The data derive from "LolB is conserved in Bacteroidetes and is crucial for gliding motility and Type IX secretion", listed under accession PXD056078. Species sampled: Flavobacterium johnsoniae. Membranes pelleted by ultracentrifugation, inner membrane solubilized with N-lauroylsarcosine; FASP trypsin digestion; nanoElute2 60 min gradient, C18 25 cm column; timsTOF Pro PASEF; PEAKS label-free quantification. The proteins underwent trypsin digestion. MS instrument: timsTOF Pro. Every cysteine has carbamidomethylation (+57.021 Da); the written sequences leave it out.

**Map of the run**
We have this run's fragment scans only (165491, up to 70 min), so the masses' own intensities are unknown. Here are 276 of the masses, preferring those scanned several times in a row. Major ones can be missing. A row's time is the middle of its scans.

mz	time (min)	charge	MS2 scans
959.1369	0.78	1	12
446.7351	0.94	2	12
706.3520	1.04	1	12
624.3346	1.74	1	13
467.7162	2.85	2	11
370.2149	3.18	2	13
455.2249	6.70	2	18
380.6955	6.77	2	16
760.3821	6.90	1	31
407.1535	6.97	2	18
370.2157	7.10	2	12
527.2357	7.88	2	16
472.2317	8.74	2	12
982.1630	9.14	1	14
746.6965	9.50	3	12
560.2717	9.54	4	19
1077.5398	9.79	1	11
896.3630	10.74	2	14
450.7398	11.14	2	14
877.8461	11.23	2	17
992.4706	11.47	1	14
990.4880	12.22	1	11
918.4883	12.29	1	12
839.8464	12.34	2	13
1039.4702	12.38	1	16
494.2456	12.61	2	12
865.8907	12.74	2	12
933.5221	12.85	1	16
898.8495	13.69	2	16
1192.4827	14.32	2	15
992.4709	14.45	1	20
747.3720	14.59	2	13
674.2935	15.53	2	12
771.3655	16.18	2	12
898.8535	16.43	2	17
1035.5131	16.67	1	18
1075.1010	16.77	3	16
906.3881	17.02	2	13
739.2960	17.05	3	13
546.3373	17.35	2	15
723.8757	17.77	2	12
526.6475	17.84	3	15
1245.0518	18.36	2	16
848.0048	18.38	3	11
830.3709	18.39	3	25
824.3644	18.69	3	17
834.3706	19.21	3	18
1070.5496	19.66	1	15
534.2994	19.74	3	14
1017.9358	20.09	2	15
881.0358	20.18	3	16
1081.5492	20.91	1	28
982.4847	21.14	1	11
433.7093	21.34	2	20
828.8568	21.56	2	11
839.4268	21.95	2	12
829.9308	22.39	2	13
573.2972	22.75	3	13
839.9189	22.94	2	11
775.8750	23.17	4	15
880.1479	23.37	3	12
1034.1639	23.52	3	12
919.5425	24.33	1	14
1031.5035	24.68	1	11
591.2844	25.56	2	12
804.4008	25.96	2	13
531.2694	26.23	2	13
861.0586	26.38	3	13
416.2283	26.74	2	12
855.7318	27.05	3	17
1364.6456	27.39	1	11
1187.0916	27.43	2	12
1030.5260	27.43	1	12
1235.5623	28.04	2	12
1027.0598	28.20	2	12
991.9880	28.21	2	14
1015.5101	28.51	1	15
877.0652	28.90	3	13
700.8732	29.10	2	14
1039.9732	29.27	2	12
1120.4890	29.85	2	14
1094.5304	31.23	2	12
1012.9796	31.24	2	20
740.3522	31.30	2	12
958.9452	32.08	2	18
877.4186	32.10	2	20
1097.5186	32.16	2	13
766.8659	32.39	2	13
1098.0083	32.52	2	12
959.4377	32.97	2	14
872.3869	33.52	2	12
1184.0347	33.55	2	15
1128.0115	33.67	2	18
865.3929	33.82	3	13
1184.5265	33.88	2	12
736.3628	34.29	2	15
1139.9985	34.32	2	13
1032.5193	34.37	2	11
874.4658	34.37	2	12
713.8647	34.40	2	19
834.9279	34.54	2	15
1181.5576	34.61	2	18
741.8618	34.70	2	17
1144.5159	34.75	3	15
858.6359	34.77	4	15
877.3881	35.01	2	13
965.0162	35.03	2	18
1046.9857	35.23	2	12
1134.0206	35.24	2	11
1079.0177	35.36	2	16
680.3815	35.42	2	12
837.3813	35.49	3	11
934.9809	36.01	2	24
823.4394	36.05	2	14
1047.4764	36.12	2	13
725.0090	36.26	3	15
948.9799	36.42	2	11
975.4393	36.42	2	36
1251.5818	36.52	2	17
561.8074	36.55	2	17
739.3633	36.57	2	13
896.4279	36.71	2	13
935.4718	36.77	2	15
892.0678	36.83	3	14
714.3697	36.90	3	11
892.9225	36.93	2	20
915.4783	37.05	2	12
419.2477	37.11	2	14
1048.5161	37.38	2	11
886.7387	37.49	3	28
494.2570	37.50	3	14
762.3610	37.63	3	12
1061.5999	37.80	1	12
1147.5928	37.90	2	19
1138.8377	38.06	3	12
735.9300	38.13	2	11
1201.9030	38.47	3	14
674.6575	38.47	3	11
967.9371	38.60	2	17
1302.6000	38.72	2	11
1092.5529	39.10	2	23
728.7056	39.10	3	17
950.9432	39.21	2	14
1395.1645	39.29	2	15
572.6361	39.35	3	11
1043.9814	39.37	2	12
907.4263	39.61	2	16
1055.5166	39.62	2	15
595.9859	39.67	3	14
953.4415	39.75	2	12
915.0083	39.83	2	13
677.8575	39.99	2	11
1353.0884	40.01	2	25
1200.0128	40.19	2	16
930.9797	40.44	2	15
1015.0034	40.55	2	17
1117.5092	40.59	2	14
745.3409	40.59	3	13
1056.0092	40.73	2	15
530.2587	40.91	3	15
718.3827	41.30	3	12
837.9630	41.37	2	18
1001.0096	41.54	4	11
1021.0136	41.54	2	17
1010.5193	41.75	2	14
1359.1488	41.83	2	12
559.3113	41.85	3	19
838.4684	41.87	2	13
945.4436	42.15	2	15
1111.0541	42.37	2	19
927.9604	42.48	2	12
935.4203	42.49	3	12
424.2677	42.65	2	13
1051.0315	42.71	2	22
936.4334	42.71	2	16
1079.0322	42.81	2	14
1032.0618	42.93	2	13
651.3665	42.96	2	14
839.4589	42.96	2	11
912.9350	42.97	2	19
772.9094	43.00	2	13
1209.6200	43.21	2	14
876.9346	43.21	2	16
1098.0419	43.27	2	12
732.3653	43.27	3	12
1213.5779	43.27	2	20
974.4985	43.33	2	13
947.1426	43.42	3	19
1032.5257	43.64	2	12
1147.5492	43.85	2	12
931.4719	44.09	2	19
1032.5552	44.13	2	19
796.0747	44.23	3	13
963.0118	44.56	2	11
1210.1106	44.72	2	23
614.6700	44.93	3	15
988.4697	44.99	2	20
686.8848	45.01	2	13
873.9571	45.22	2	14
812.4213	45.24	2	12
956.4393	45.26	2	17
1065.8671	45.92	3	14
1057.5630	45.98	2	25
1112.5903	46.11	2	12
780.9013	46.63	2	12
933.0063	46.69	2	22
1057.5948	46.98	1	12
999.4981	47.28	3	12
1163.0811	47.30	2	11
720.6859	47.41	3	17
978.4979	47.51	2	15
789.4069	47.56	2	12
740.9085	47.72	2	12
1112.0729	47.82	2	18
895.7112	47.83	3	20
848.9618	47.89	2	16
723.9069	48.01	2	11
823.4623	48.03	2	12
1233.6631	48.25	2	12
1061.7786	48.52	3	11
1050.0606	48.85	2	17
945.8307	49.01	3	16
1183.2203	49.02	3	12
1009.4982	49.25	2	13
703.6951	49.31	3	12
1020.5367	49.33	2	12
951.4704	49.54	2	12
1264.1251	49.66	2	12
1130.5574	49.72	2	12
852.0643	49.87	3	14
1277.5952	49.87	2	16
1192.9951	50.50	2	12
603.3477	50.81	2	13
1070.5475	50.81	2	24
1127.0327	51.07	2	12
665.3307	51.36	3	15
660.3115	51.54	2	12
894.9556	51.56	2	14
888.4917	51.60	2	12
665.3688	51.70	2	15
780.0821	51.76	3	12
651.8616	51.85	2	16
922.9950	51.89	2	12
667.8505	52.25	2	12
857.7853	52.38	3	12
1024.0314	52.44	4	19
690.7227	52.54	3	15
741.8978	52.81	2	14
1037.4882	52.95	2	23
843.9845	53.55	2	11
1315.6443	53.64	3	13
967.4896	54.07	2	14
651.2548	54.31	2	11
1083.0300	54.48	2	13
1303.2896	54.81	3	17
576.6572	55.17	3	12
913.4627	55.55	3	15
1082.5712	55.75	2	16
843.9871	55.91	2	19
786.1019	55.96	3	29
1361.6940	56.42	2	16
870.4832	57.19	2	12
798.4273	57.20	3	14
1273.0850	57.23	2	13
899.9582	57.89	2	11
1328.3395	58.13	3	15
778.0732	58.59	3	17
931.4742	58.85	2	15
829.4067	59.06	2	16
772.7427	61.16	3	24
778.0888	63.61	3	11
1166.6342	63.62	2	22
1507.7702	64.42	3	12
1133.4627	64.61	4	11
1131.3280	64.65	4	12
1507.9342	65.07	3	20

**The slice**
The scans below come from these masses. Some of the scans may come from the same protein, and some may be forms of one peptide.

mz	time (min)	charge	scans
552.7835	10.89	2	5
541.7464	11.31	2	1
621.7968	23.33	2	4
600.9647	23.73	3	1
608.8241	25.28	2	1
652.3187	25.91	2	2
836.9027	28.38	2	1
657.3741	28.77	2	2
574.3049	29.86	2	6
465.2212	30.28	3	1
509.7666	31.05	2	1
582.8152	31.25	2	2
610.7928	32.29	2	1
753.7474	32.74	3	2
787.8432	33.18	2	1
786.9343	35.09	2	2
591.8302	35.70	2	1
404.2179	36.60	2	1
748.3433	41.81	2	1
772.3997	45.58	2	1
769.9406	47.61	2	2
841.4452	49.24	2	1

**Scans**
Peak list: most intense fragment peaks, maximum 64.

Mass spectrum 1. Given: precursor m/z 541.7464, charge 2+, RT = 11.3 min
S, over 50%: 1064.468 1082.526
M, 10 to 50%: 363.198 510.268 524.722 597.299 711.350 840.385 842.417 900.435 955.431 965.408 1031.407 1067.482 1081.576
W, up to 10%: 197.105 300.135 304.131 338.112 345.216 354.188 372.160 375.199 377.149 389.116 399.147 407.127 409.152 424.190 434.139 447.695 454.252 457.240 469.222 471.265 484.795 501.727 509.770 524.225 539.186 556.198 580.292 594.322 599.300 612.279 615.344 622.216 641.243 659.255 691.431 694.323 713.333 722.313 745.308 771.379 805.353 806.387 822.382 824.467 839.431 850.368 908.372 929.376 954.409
Interpretation: QNENSFSTR
P(correct): 0.99
Interpreted peaks: {"y3": 363.198, "y4": 510.268, "b5-NH3": 556.198, "y5": 597.299, "y6-NH3": 694.323, "y6": 711.350, "y7-H2O": 822.382, "y7": 840.385, "b8": 908.372}

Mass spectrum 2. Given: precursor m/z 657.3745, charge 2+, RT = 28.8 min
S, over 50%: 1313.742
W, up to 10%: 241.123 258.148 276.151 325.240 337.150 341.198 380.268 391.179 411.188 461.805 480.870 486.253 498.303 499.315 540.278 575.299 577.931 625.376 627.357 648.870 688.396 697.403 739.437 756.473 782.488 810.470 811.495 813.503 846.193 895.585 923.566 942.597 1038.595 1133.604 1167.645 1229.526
Interpretation: VRIEQLAIDEK
P(correct): 0.99
Interpreted peaks: {"y2-H2O": 258.148, "y2": 276.151, "y3": 391.179, "y4-H2O": 486.253, "b4": 498.303, "y5": 575.299, "parent-NH3(2+)": 648.870, "y6": 688.396, "b6": 739.437, "a7": 782.488, "b7": 810.470, "b8": 923.566, "b9": 1038.595, "b10": 1167.645, "parent": 1313.742}

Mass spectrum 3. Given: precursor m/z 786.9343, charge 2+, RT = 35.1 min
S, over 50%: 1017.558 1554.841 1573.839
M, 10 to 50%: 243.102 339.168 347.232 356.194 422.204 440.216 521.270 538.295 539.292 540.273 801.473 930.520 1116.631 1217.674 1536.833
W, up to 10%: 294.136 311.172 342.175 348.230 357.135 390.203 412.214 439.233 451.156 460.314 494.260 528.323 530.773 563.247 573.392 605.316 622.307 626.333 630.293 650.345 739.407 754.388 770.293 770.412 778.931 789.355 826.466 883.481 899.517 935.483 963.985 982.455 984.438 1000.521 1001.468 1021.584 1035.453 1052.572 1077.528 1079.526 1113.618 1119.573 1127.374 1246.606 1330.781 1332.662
Interpretation: QNITVSENNLLISK
P(correct): 0.99
Interpreted peaks: {"b3-NH3": 339.168, "int. NNL": 342.175, "y3": 347.232, "b3": 356.194, "b4-H2O": 439.233, "b4-NH3": 440.216, "y4": 460.314, "b5-H2O": 538.295, "b5-NH3": 539.292, "y5": 573.392, "b7-H2O": 754.388, "y7": 801.473, "y8": 930.520, "b9-H2O": 982.455, "y9-NH3": 1000.521, "y9": 1017.558, "y10": 1116.631, "y11": 1217.674, "y12": 1330.781}

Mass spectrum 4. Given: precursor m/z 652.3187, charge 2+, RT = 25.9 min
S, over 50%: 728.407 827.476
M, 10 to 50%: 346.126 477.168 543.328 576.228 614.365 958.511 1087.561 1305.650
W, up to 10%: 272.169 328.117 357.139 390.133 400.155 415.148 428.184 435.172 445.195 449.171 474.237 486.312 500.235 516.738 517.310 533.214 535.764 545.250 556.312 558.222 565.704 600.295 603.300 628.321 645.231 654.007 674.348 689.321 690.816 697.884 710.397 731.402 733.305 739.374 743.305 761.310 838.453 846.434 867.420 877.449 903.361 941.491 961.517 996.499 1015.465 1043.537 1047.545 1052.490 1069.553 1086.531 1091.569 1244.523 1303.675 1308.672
Interpretation: SEEMVNAGTIPR
P(correct): 0.99
Interpreted peaks: {"y2": 272.169, "b3-H2O": 328.117, "b3": 346.126, "int. EEM": 390.133, "a4": 449.171, "b4": 477.168, "y4": 486.312, "y10-NH3(2+)": 535.764, "y5": 543.328, "b5-H2O": 558.222, "b5": 576.228, "y11-NH3(2+)": 600.295, "y6": 614.365, "y7-H2O": 710.397, "y7": 728.407, "b7-H2O": 743.305, "b7": 761.310, "y8": 827.476, "y9-NH3": 941.491, "y9": 958.511, "y10-H2O": 1069.553, "y10": 1087.561}

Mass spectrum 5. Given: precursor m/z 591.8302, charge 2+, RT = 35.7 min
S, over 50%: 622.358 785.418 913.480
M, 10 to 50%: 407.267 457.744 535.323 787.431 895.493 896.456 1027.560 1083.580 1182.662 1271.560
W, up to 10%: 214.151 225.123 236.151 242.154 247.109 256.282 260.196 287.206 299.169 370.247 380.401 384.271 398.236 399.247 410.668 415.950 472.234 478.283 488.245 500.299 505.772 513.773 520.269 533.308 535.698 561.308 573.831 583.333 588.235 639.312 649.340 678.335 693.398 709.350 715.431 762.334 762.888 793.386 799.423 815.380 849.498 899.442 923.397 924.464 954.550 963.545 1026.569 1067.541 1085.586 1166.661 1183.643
Interpretation: VGIQYSGAFIK
P(correct): 0.99
Interpreted peaks: {"y2": 260.196, "int. GIQ": 299.169, "a4": 370.247, "b4": 398.236, "y3": 407.267, "a5": 533.308, "y5": 535.323, "b5": 561.308, "y6": 622.358, "y7": 785.418, "y8-NH3": 896.456, "y8": 913.480, "y9": 1026.569, "y10": 1083.580}

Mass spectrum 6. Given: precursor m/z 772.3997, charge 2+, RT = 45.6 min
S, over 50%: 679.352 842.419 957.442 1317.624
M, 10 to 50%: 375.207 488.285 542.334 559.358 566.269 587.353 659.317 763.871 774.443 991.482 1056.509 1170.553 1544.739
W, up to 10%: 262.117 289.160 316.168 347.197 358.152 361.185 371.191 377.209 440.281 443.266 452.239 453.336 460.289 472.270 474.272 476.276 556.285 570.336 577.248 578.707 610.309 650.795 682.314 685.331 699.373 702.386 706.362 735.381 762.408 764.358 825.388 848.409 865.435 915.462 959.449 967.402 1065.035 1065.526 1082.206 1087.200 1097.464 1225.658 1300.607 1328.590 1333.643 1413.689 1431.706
Interpretation: IIFNVDYLNYNR
P(correct): 0.99
Interpreted peaks: {"int. FN": 262.117, "y2": 289.160, "int. FNV": 361.185, "a4": 460.289, "int. IFNV": 474.272, "b4": 488.285, "a5": 559.358, "y4": 566.269, "b5-NH3": 570.336, "b5": 587.353, "y10-NH3(2+)": 650.795, "y10(2+)": 659.317, "y5": 679.352, "b6": 702.386, "parent-NH3(2+)": 763.871, "y6-NH3": 825.388, "y6": 842.419, "b7-NH3": 848.409, "b7": 865.435, "y7": 957.442, "y8": 1056.509, "y9": 1170.553, "y10-NH3": 1300.607, "y10": 1317.624, "y11-NH3": 1413.689}

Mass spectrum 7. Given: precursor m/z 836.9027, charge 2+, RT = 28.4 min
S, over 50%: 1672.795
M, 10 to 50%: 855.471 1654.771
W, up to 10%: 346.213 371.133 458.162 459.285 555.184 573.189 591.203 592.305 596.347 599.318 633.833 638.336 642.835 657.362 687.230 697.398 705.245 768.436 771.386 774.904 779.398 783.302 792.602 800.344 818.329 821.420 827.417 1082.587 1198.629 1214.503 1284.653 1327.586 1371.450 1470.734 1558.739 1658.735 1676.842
Interpretation: DSWSDNISATHIQAK
P(correct): 0.99
Interpreted peaks: {"y3": 346.213, "b3-H2O": 371.133, "b4-H2O": 458.162, "y4": 459.285, "b5-H2O": 573.189, "b5": 591.203, "y5": 596.347, "y11(2+)": 599.318, "y12-H2O(2+)": 633.833, "y12(2+)": 642.835, "b6-H2O": 687.230, "y6": 697.398, "b6": 705.245, "y7": 768.436, "b7": 818.329, "y8": 855.471, "y10": 1082.587, "b11": 1214.503, "y12": 1284.653, "b12": 1327.586, "y13": 1470.734, "parent": 1672.795}

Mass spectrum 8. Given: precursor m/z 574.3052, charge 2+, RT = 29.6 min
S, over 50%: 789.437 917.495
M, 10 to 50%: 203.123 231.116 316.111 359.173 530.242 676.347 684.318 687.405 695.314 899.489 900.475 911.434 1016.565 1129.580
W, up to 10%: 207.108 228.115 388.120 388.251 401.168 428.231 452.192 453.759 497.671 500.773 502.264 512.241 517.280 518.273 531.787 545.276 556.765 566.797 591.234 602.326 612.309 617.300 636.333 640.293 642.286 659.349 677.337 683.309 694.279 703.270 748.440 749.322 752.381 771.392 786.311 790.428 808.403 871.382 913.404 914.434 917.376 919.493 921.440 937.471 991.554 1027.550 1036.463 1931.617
Interpretation: MVQLTGEELK
P(correct): 0.99
Interpreted peaks: {"a2": 203.123, "b2": 231.116, "int. GEE": 316.111, "b3": 359.173, "y4": 518.273, "b6-H2O": 612.309, "y6": 676.347, "y7": 789.437, "b8-NH3": 871.382, "y8-H2O": 899.489, "y8-NH3": 900.475, "y8": 917.495, "y9": 1016.565}

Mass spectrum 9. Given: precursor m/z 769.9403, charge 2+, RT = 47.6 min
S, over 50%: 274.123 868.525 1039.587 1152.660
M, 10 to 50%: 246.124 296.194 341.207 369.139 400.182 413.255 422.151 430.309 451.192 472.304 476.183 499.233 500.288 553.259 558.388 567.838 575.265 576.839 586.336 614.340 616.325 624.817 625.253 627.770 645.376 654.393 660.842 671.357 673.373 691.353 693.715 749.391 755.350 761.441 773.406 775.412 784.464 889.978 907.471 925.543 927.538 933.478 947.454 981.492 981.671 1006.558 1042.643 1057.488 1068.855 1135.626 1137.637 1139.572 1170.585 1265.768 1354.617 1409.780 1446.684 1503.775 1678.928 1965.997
Interpretation: ICIINGPNLNLLGK
P(correct): 0.90
Interpreted peaks: {"a2": 246.124, "b2": 274.123, "y4": 430.309, "b4": 500.288, "y11(2+)": 576.839, "a5": 586.336, "b5": 614.340, "b6": 671.357, "parent-NH3(2+)": 761.441, "y8": 868.525, "y9": 925.543, "y10": 1039.587, "y11-NH3": 1135.626, "y11": 1152.660, "y12": 1265.768}

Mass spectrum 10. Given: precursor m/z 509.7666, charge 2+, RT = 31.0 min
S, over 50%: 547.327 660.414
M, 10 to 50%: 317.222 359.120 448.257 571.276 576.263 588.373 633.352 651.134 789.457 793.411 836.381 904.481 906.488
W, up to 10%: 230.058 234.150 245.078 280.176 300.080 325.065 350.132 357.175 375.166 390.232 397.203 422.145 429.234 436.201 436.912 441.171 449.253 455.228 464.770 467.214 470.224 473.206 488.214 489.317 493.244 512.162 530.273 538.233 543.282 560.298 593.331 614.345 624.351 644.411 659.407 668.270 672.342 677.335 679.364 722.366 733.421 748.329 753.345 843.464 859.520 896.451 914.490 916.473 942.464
Interpretation: NDEIVMLGK
P(correct): 0.99
Interpreted peaks: {"int. DE": 245.078, "y3": 317.222, "b3": 359.120, "y4": 448.257, "a5": 543.282, "y5": 547.327, "b5": 571.276, "y6": 660.414, "y7": 789.457, "y8": 904.481}

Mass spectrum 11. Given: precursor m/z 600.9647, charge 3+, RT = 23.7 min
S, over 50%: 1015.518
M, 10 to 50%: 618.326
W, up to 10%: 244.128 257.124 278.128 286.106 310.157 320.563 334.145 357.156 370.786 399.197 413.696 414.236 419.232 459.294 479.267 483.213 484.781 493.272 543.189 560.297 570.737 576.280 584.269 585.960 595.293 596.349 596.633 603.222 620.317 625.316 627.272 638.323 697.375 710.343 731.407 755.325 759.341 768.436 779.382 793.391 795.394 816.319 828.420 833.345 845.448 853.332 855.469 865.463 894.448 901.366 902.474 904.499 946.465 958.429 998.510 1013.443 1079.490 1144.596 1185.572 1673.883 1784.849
Compared with scan 7, this peptide measures about 128.08 Da heavier. Recurring here: scan 7's y4, y5, y7 and y8. Moved by the same mass: scan 7's b6 to 833.345 (b7 here).
Interpretation: KDSWSDNISATHIQAK
P(correct): 0.90
Interpreted peaks: {"b2": 244.128, "y8-H2O(2+)": 419.232, "y4": 459.294, "y9(2+)": 484.781, "parent-NH3(3+)": 595.293, "y5": 596.349, "y7": 768.436, "y14(2+)": 779.382, "b7-NH3": 816.319, "b7": 833.345, "y8": 855.469}

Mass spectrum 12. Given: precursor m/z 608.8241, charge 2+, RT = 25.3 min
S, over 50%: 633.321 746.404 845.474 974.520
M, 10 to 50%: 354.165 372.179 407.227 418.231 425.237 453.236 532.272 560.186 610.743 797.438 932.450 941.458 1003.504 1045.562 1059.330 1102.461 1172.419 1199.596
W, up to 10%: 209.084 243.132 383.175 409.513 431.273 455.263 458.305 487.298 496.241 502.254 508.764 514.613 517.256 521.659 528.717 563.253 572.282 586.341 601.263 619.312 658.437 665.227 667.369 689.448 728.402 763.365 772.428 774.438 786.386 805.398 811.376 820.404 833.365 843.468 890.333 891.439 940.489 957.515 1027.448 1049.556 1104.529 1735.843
Interpretation: EIEVITNPSSK
P(correct): 0.99
Interpreted peaks: {"b2": 243.132, "b3-H2O": 354.165, "b3": 372.179, "y4": 418.231, "b4-H2O": 453.236, "y5": 532.272, "y6": 633.321, "b6-H2O": 667.369, "y7-H2O": 728.402, "y7": 746.404, "y8": 845.474, "y9": 974.520}

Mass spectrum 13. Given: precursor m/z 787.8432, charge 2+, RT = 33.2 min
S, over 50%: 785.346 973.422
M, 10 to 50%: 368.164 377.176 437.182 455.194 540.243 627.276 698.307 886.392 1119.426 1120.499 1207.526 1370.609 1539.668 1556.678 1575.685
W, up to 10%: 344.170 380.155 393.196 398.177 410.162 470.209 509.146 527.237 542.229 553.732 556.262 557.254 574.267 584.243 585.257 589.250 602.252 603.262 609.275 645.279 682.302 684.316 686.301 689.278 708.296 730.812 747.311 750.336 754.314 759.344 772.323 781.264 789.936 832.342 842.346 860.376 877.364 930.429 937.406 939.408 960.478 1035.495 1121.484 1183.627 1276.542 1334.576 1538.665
Interpretation: GFYSFSTSASYSDR
P(correct): 0.99
Interpreted peaks: {"b3": 368.164, "y3": 377.176, "b4-H2O": 437.182, "b4": 455.194, "y4": 540.243, "a5": 574.267, "b5-H2O": 584.243, "b5": 602.252, "y5": 627.276, "y6": 698.307, "y13-H2O(2+)": 750.336, "y13(2+)": 759.344, "b7-H2O": 772.323, "y7": 785.346, "b8": 877.364, "y8": 886.392, "y9": 973.422, "y10": 1120.499, "y11": 1207.526, "y12": 1370.609}

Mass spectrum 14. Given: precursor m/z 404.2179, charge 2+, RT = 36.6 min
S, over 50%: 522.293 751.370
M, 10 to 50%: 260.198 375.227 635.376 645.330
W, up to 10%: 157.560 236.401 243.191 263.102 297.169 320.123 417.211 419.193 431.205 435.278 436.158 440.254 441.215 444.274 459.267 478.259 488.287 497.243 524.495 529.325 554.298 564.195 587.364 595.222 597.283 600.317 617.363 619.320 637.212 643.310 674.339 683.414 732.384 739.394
Interpretation: GDLFDLK
P(correct): 0.80
Interpreted peaks: {"y2": 260.198, "int. FD": 263.102, "y3": 375.227, "y4": 522.293, "y5-H2O": 617.363, "y5": 635.376, "b6-H2O": 643.310, "y6-H2O": 732.384}

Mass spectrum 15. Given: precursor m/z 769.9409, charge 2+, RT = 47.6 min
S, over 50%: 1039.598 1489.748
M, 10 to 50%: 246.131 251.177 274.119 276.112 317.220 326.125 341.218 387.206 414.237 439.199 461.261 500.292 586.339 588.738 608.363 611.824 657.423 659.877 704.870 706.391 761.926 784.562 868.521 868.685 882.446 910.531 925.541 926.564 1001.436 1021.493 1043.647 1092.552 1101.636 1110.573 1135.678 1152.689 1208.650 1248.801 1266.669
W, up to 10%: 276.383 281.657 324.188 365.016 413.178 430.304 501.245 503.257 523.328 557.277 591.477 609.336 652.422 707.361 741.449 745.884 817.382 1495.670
The same precursor as scan 9 and at about the same time. Recurring here: scan 9's b2, b4, y4, y8, y9 and y10.
Interpretation: ICIINGPNLNLLGK
P(correct): 0.99
Interpreted peaks: {"a2": 246.131, "b2": 274.119, "y3": 317.220, "int. IIN": 341.218, "b3": 387.206, "y4": 430.304, "b4": 500.292, "int. CIIN": 501.245, "y6": 657.423, "y8": 868.521, "b8": 882.446, "y9": 925.541, "y10": 1039.598, "b10-NH3": 1092.552, "y11": 1152.689}

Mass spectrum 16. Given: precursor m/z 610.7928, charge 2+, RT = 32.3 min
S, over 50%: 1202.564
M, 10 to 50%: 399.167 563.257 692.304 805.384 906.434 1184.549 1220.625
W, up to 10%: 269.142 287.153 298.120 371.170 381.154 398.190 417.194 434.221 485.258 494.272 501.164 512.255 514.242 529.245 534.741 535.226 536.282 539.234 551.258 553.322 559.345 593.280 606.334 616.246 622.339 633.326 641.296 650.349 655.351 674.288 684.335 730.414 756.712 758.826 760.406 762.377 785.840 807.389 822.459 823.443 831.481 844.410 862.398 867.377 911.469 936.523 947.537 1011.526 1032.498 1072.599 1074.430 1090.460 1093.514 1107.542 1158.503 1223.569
Interpretation: QWTLEECVR
P(correct): 0.99
Interpreted peaks: {"a2": 287.153, "b2-NH3": 298.120, "b3-H2O": 398.190, "b3-NH3": 399.167, "y3-NH3": 417.194, "y3": 434.221, "b4-NH3": 512.255, "y4": 563.257, "b5-NH3": 641.296, "y5-H2O": 674.288, "y5": 692.304, "y6": 805.384, "y7": 906.434}

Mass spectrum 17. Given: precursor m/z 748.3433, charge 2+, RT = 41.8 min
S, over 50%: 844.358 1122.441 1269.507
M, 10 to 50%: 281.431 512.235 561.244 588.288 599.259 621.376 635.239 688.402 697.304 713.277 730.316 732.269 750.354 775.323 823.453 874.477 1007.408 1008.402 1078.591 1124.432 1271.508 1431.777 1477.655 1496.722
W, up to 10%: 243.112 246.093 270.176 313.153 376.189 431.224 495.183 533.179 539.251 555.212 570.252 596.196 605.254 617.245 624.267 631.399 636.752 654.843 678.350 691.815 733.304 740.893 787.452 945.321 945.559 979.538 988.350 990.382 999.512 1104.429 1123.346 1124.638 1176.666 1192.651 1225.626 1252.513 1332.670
Interpretation: LLFDYNMSSYDK
P(correct): 0.99
Interpreted peaks: {"int. LFD": 376.189, "y4": 512.235, "int. LFDY": 539.251, "y5": 599.259, "y6-NH3": 713.277, "y6": 730.316, "y7": 844.358, "y8-NH3": 990.382, "y8": 1007.408, "y9-H2O": 1104.429, "y9": 1122.441, "y10": 1269.507}

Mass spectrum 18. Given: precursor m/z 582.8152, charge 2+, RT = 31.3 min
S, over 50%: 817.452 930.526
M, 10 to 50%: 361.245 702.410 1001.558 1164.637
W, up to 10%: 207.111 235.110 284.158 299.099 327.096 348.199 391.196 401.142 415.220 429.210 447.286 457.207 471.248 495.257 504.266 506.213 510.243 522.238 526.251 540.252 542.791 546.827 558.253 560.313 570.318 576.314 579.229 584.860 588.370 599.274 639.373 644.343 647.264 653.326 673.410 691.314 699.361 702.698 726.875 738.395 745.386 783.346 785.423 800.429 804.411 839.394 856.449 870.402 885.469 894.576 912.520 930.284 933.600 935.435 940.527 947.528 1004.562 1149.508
Interpretation: YALDNNITIK
P(correct): 0.99
Interpreted peaks: {"a2": 207.111, "b2": 235.110, "y3": 361.245, "int. LDNN": 457.207, "y5": 588.370, "b6": 691.314, "y6": 702.410, "y7-NH3": 800.429, "y7": 817.452, "y8-H2O": 912.520, "y8": 930.526, "y9": 1001.558}

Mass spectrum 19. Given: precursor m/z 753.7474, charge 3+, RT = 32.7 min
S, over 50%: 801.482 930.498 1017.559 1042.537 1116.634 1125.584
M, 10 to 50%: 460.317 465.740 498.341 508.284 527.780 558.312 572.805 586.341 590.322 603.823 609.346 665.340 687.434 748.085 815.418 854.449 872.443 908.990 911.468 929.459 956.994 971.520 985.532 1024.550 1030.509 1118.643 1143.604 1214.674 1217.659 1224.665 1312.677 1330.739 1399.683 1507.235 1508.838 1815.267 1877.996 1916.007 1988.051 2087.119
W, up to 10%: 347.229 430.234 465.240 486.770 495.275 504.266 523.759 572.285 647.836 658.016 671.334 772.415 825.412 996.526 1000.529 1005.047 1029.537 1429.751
Compared with scan 3, the neutral mass is about 686.37 Da heavier. Recurring here: scan 3's y3, y4, y7, y9, y10 and y11. Moved by the same mass: scan 3's b3 to 1042.537 (b10 here).
Interpretation: ATVATDKQNITVSENNLLISK
P(correct): 0.99
Interpreted peaks: {"y3": 347.229, "y4": 460.317, "b9(2+)": 465.240, "y11(2+)": 609.346, "b13(2+)": 665.340, "y6": 687.434, "y7": 801.482, "b8": 815.418, "b9-H2O": 911.468, "b9": 929.459, "b18(2+)": 956.994, "y18-H2O(2+)": 985.532, "y9-NH3": 1000.529, "b19-NH3(2+)": 1005.047, "y9": 1017.559, "b10-H2O": 1024.550, "b10": 1042.537, "y10": 1116.634, "b11-H2O": 1125.584, "b11": 1143.604, "y11": 1217.659, "b12-H2O": 1224.665, "b13-NH3": 1312.677, "y12": 1330.739, "y18": 1988.051, "y19": 2087.119}

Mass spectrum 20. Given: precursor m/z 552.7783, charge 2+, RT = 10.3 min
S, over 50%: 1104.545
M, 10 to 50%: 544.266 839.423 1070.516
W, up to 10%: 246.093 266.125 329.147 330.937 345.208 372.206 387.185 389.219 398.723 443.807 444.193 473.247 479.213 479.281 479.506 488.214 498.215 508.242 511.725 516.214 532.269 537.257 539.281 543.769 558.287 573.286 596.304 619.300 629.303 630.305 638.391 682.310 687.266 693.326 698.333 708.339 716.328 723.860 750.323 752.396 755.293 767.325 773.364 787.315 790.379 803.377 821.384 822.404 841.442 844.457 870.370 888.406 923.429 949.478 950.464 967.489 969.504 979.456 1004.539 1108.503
Interpretation: HQSYLSGNAK
P(correct): 0.99
Interpreted peaks: {"b2": 266.125, "b7(2+)": 387.185, "y4": 389.219, "b4-H2O": 498.215, "b4": 516.214, "parent-H2O(2+)": 543.769, "parent-NH3(2+)": 544.266, "b5": 629.303, "b6-H2O": 698.333, "b6": 716.328, "y7": 752.396, "b7": 773.364, "y8-NH3": 822.404, "y8": 839.423, "b8-NH3": 870.370, "y9-H2O": 949.478, "y9-NH3": 950.464, "y9": 967.489, "parent": 1104.545}

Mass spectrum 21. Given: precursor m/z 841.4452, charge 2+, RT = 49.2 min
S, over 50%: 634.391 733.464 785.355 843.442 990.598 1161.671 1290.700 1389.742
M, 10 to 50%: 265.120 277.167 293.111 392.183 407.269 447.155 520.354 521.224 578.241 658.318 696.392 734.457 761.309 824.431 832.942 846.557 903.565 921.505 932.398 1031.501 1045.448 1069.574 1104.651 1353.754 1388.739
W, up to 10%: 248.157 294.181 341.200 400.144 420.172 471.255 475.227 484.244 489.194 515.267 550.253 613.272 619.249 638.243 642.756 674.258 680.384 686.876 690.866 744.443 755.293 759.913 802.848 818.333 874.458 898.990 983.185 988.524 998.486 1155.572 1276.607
Interpretation: YEVEGNSGIVNIIFK
P(correct): 0.99
Interpreted peaks: {"a2": 265.120, "b2": 293.111, "y2": 294.181, "b3": 392.183, "y3": 407.269, "y4": 520.354, "b4": 521.224, "a5": 550.253, "b5": 578.241, "y5": 634.391, "y13-NH3(2+)": 686.876, "y6": 733.464, "y14(2+)": 759.913, "b7-H2O": 761.309, "b8-H2O": 818.333, "parent-NH3(2+)": 832.942, "y7": 846.557, "y8": 903.565, "b9-NH3": 932.398, "y9": 990.598, "y10": 1104.651, "y11": 1161.671, "y12": 1290.700}

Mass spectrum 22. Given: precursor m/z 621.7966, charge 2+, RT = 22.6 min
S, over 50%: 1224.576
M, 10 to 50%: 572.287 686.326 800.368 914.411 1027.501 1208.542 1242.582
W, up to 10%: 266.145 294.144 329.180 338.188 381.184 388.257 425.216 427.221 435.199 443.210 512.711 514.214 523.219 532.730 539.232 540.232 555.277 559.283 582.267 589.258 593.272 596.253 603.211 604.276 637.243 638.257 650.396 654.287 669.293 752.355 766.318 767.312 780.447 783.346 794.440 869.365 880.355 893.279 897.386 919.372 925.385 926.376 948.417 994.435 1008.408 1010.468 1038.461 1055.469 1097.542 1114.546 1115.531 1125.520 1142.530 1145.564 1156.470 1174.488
Interpretation: QSLNNNFSYR
P(correct): 0.99
Interpreted peaks: {"b3": 329.180, "y2": 338.188, "y3": 425.216, "b5-NH3": 540.232, "y4": 572.287, "b6-NH3": 654.287, "y5-NH3": 669.293, "y5": 686.326, "y6-NH3": 783.346, "y6": 800.368, "y7-NH3": 897.386, "y7": 914.411, "y8-NH3": 1010.468, "y8": 1027.501, "y9": 1114.546}

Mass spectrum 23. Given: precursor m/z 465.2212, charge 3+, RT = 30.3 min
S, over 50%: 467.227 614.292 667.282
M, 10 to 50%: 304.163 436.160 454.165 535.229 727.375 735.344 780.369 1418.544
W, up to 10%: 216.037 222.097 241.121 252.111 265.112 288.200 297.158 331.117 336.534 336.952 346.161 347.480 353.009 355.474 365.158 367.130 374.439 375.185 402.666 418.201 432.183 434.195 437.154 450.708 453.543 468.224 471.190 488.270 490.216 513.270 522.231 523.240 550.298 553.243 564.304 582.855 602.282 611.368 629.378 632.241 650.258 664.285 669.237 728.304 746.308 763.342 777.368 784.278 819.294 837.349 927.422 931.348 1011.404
Interpretation: DNHSVNLFYER
P(correct): 0.99
Interpreted peaks: {"int. NH": 252.111, "y2": 304.163, "b3": 367.130, "b4-H2O": 436.160, "b4": 454.165, "y3": 467.227, "b5-H2O": 535.229, "b5": 553.243, "y4": 614.292, "b6-NH3": 650.258, "b6": 667.282, "y5": 727.375, "b7-NH3": 763.342, "b7": 780.369, "b8": 927.422}

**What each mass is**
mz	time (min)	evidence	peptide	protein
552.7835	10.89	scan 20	HQSYLSGNAK	aroQ
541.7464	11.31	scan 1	QNENSFSTR	TonB-dependent receptor (A5FI41)
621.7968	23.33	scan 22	QSLNNNFSYR	TonB-dependent receptor (A5FI41)
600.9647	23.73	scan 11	KDSWSDNISATHIQAK	TonB-dependent receptor (A5FI41)
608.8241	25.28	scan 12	EIEVITNPSSK	TonB-dependent receptor (A5FI41)
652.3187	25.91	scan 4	SEEMVNAGTIPR	Outer membrane efflux protein (A5FJB2)
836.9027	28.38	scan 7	DSWSDNISATHIQAK	TonB-dependent receptor (A5FI41)
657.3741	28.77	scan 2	VRIEQLAIDEK	Outer membrane efflux protein (A5FJB2)
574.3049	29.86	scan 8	MVQLTGEELK	TonB-dependent receptor (A5FI41)
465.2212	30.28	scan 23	DNHSVNLFYER	TonB-dependent receptor (A5FI41)
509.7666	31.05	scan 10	NDEIVMLGK	TonB-dependent receptor (A5FI41)
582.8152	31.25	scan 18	YALDNNITIK	Outer membrane efflux protein (A5FJB2)
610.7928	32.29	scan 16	QWTLEECVR	Outer membrane efflux protein (A5FJB2)
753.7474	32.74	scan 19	ATVATDKQNITVSENNLLISK	Outer membrane efflux protein (A5FJB2)
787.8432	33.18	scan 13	GFYSFSTSASYSDR	Outer membrane efflux protein (A5FJB2)
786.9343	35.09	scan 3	QNITVSENNLLISK	Outer membrane efflux protein (A5FJB2)
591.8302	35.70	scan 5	VGIQYSGAFIK	TonB-dependent receptor (A5FI41)
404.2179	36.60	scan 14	GDLFDLK (uncertain)	Outer membrane efflux protein (A5FJB2), if the peptide is right
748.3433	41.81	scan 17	LLFDYNMSSYDK	TonB-dependent receptor (A5FI41)
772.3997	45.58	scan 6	IIFNVDYLNYNR	TonB-dependent receptor (A5FI41)
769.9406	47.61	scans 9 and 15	ICIINGPNLNLLGK	aroQ
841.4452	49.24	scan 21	YEVEGNSGIVNIIFK	TonB-dependent receptor (A5FI41)

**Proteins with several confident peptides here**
- Scans 1, 5, 6, 7, 8, 10, 11, 12, 17, 21, 22 and 23: 12 peptides of TonB-dependent receptor (Fjoh_2098, A5FI41). These scans cover residues 152-160, 171-180, 193-218, 222-237, 241-250, 290-321, 354-364 and 373-384 of its 794 residues.
- Scans 2, 3, 4, 13, 16, 18 and 19: 7 peptides of Outer membrane efflux protein (Fjoh_1671, A5FJB2). These scans cover residues 27-45, 159-169, 174-185, 193-213 and 288-301 of its 461 residues. Scan 14 may belong here too.
- Scans 9, 15 and 20: 2 peptides of 3-dehydroquinate dehydratase (aroQ, A0A1J7BZF4). These scans cover residues 3-16 and 109-118 of its 137 residues.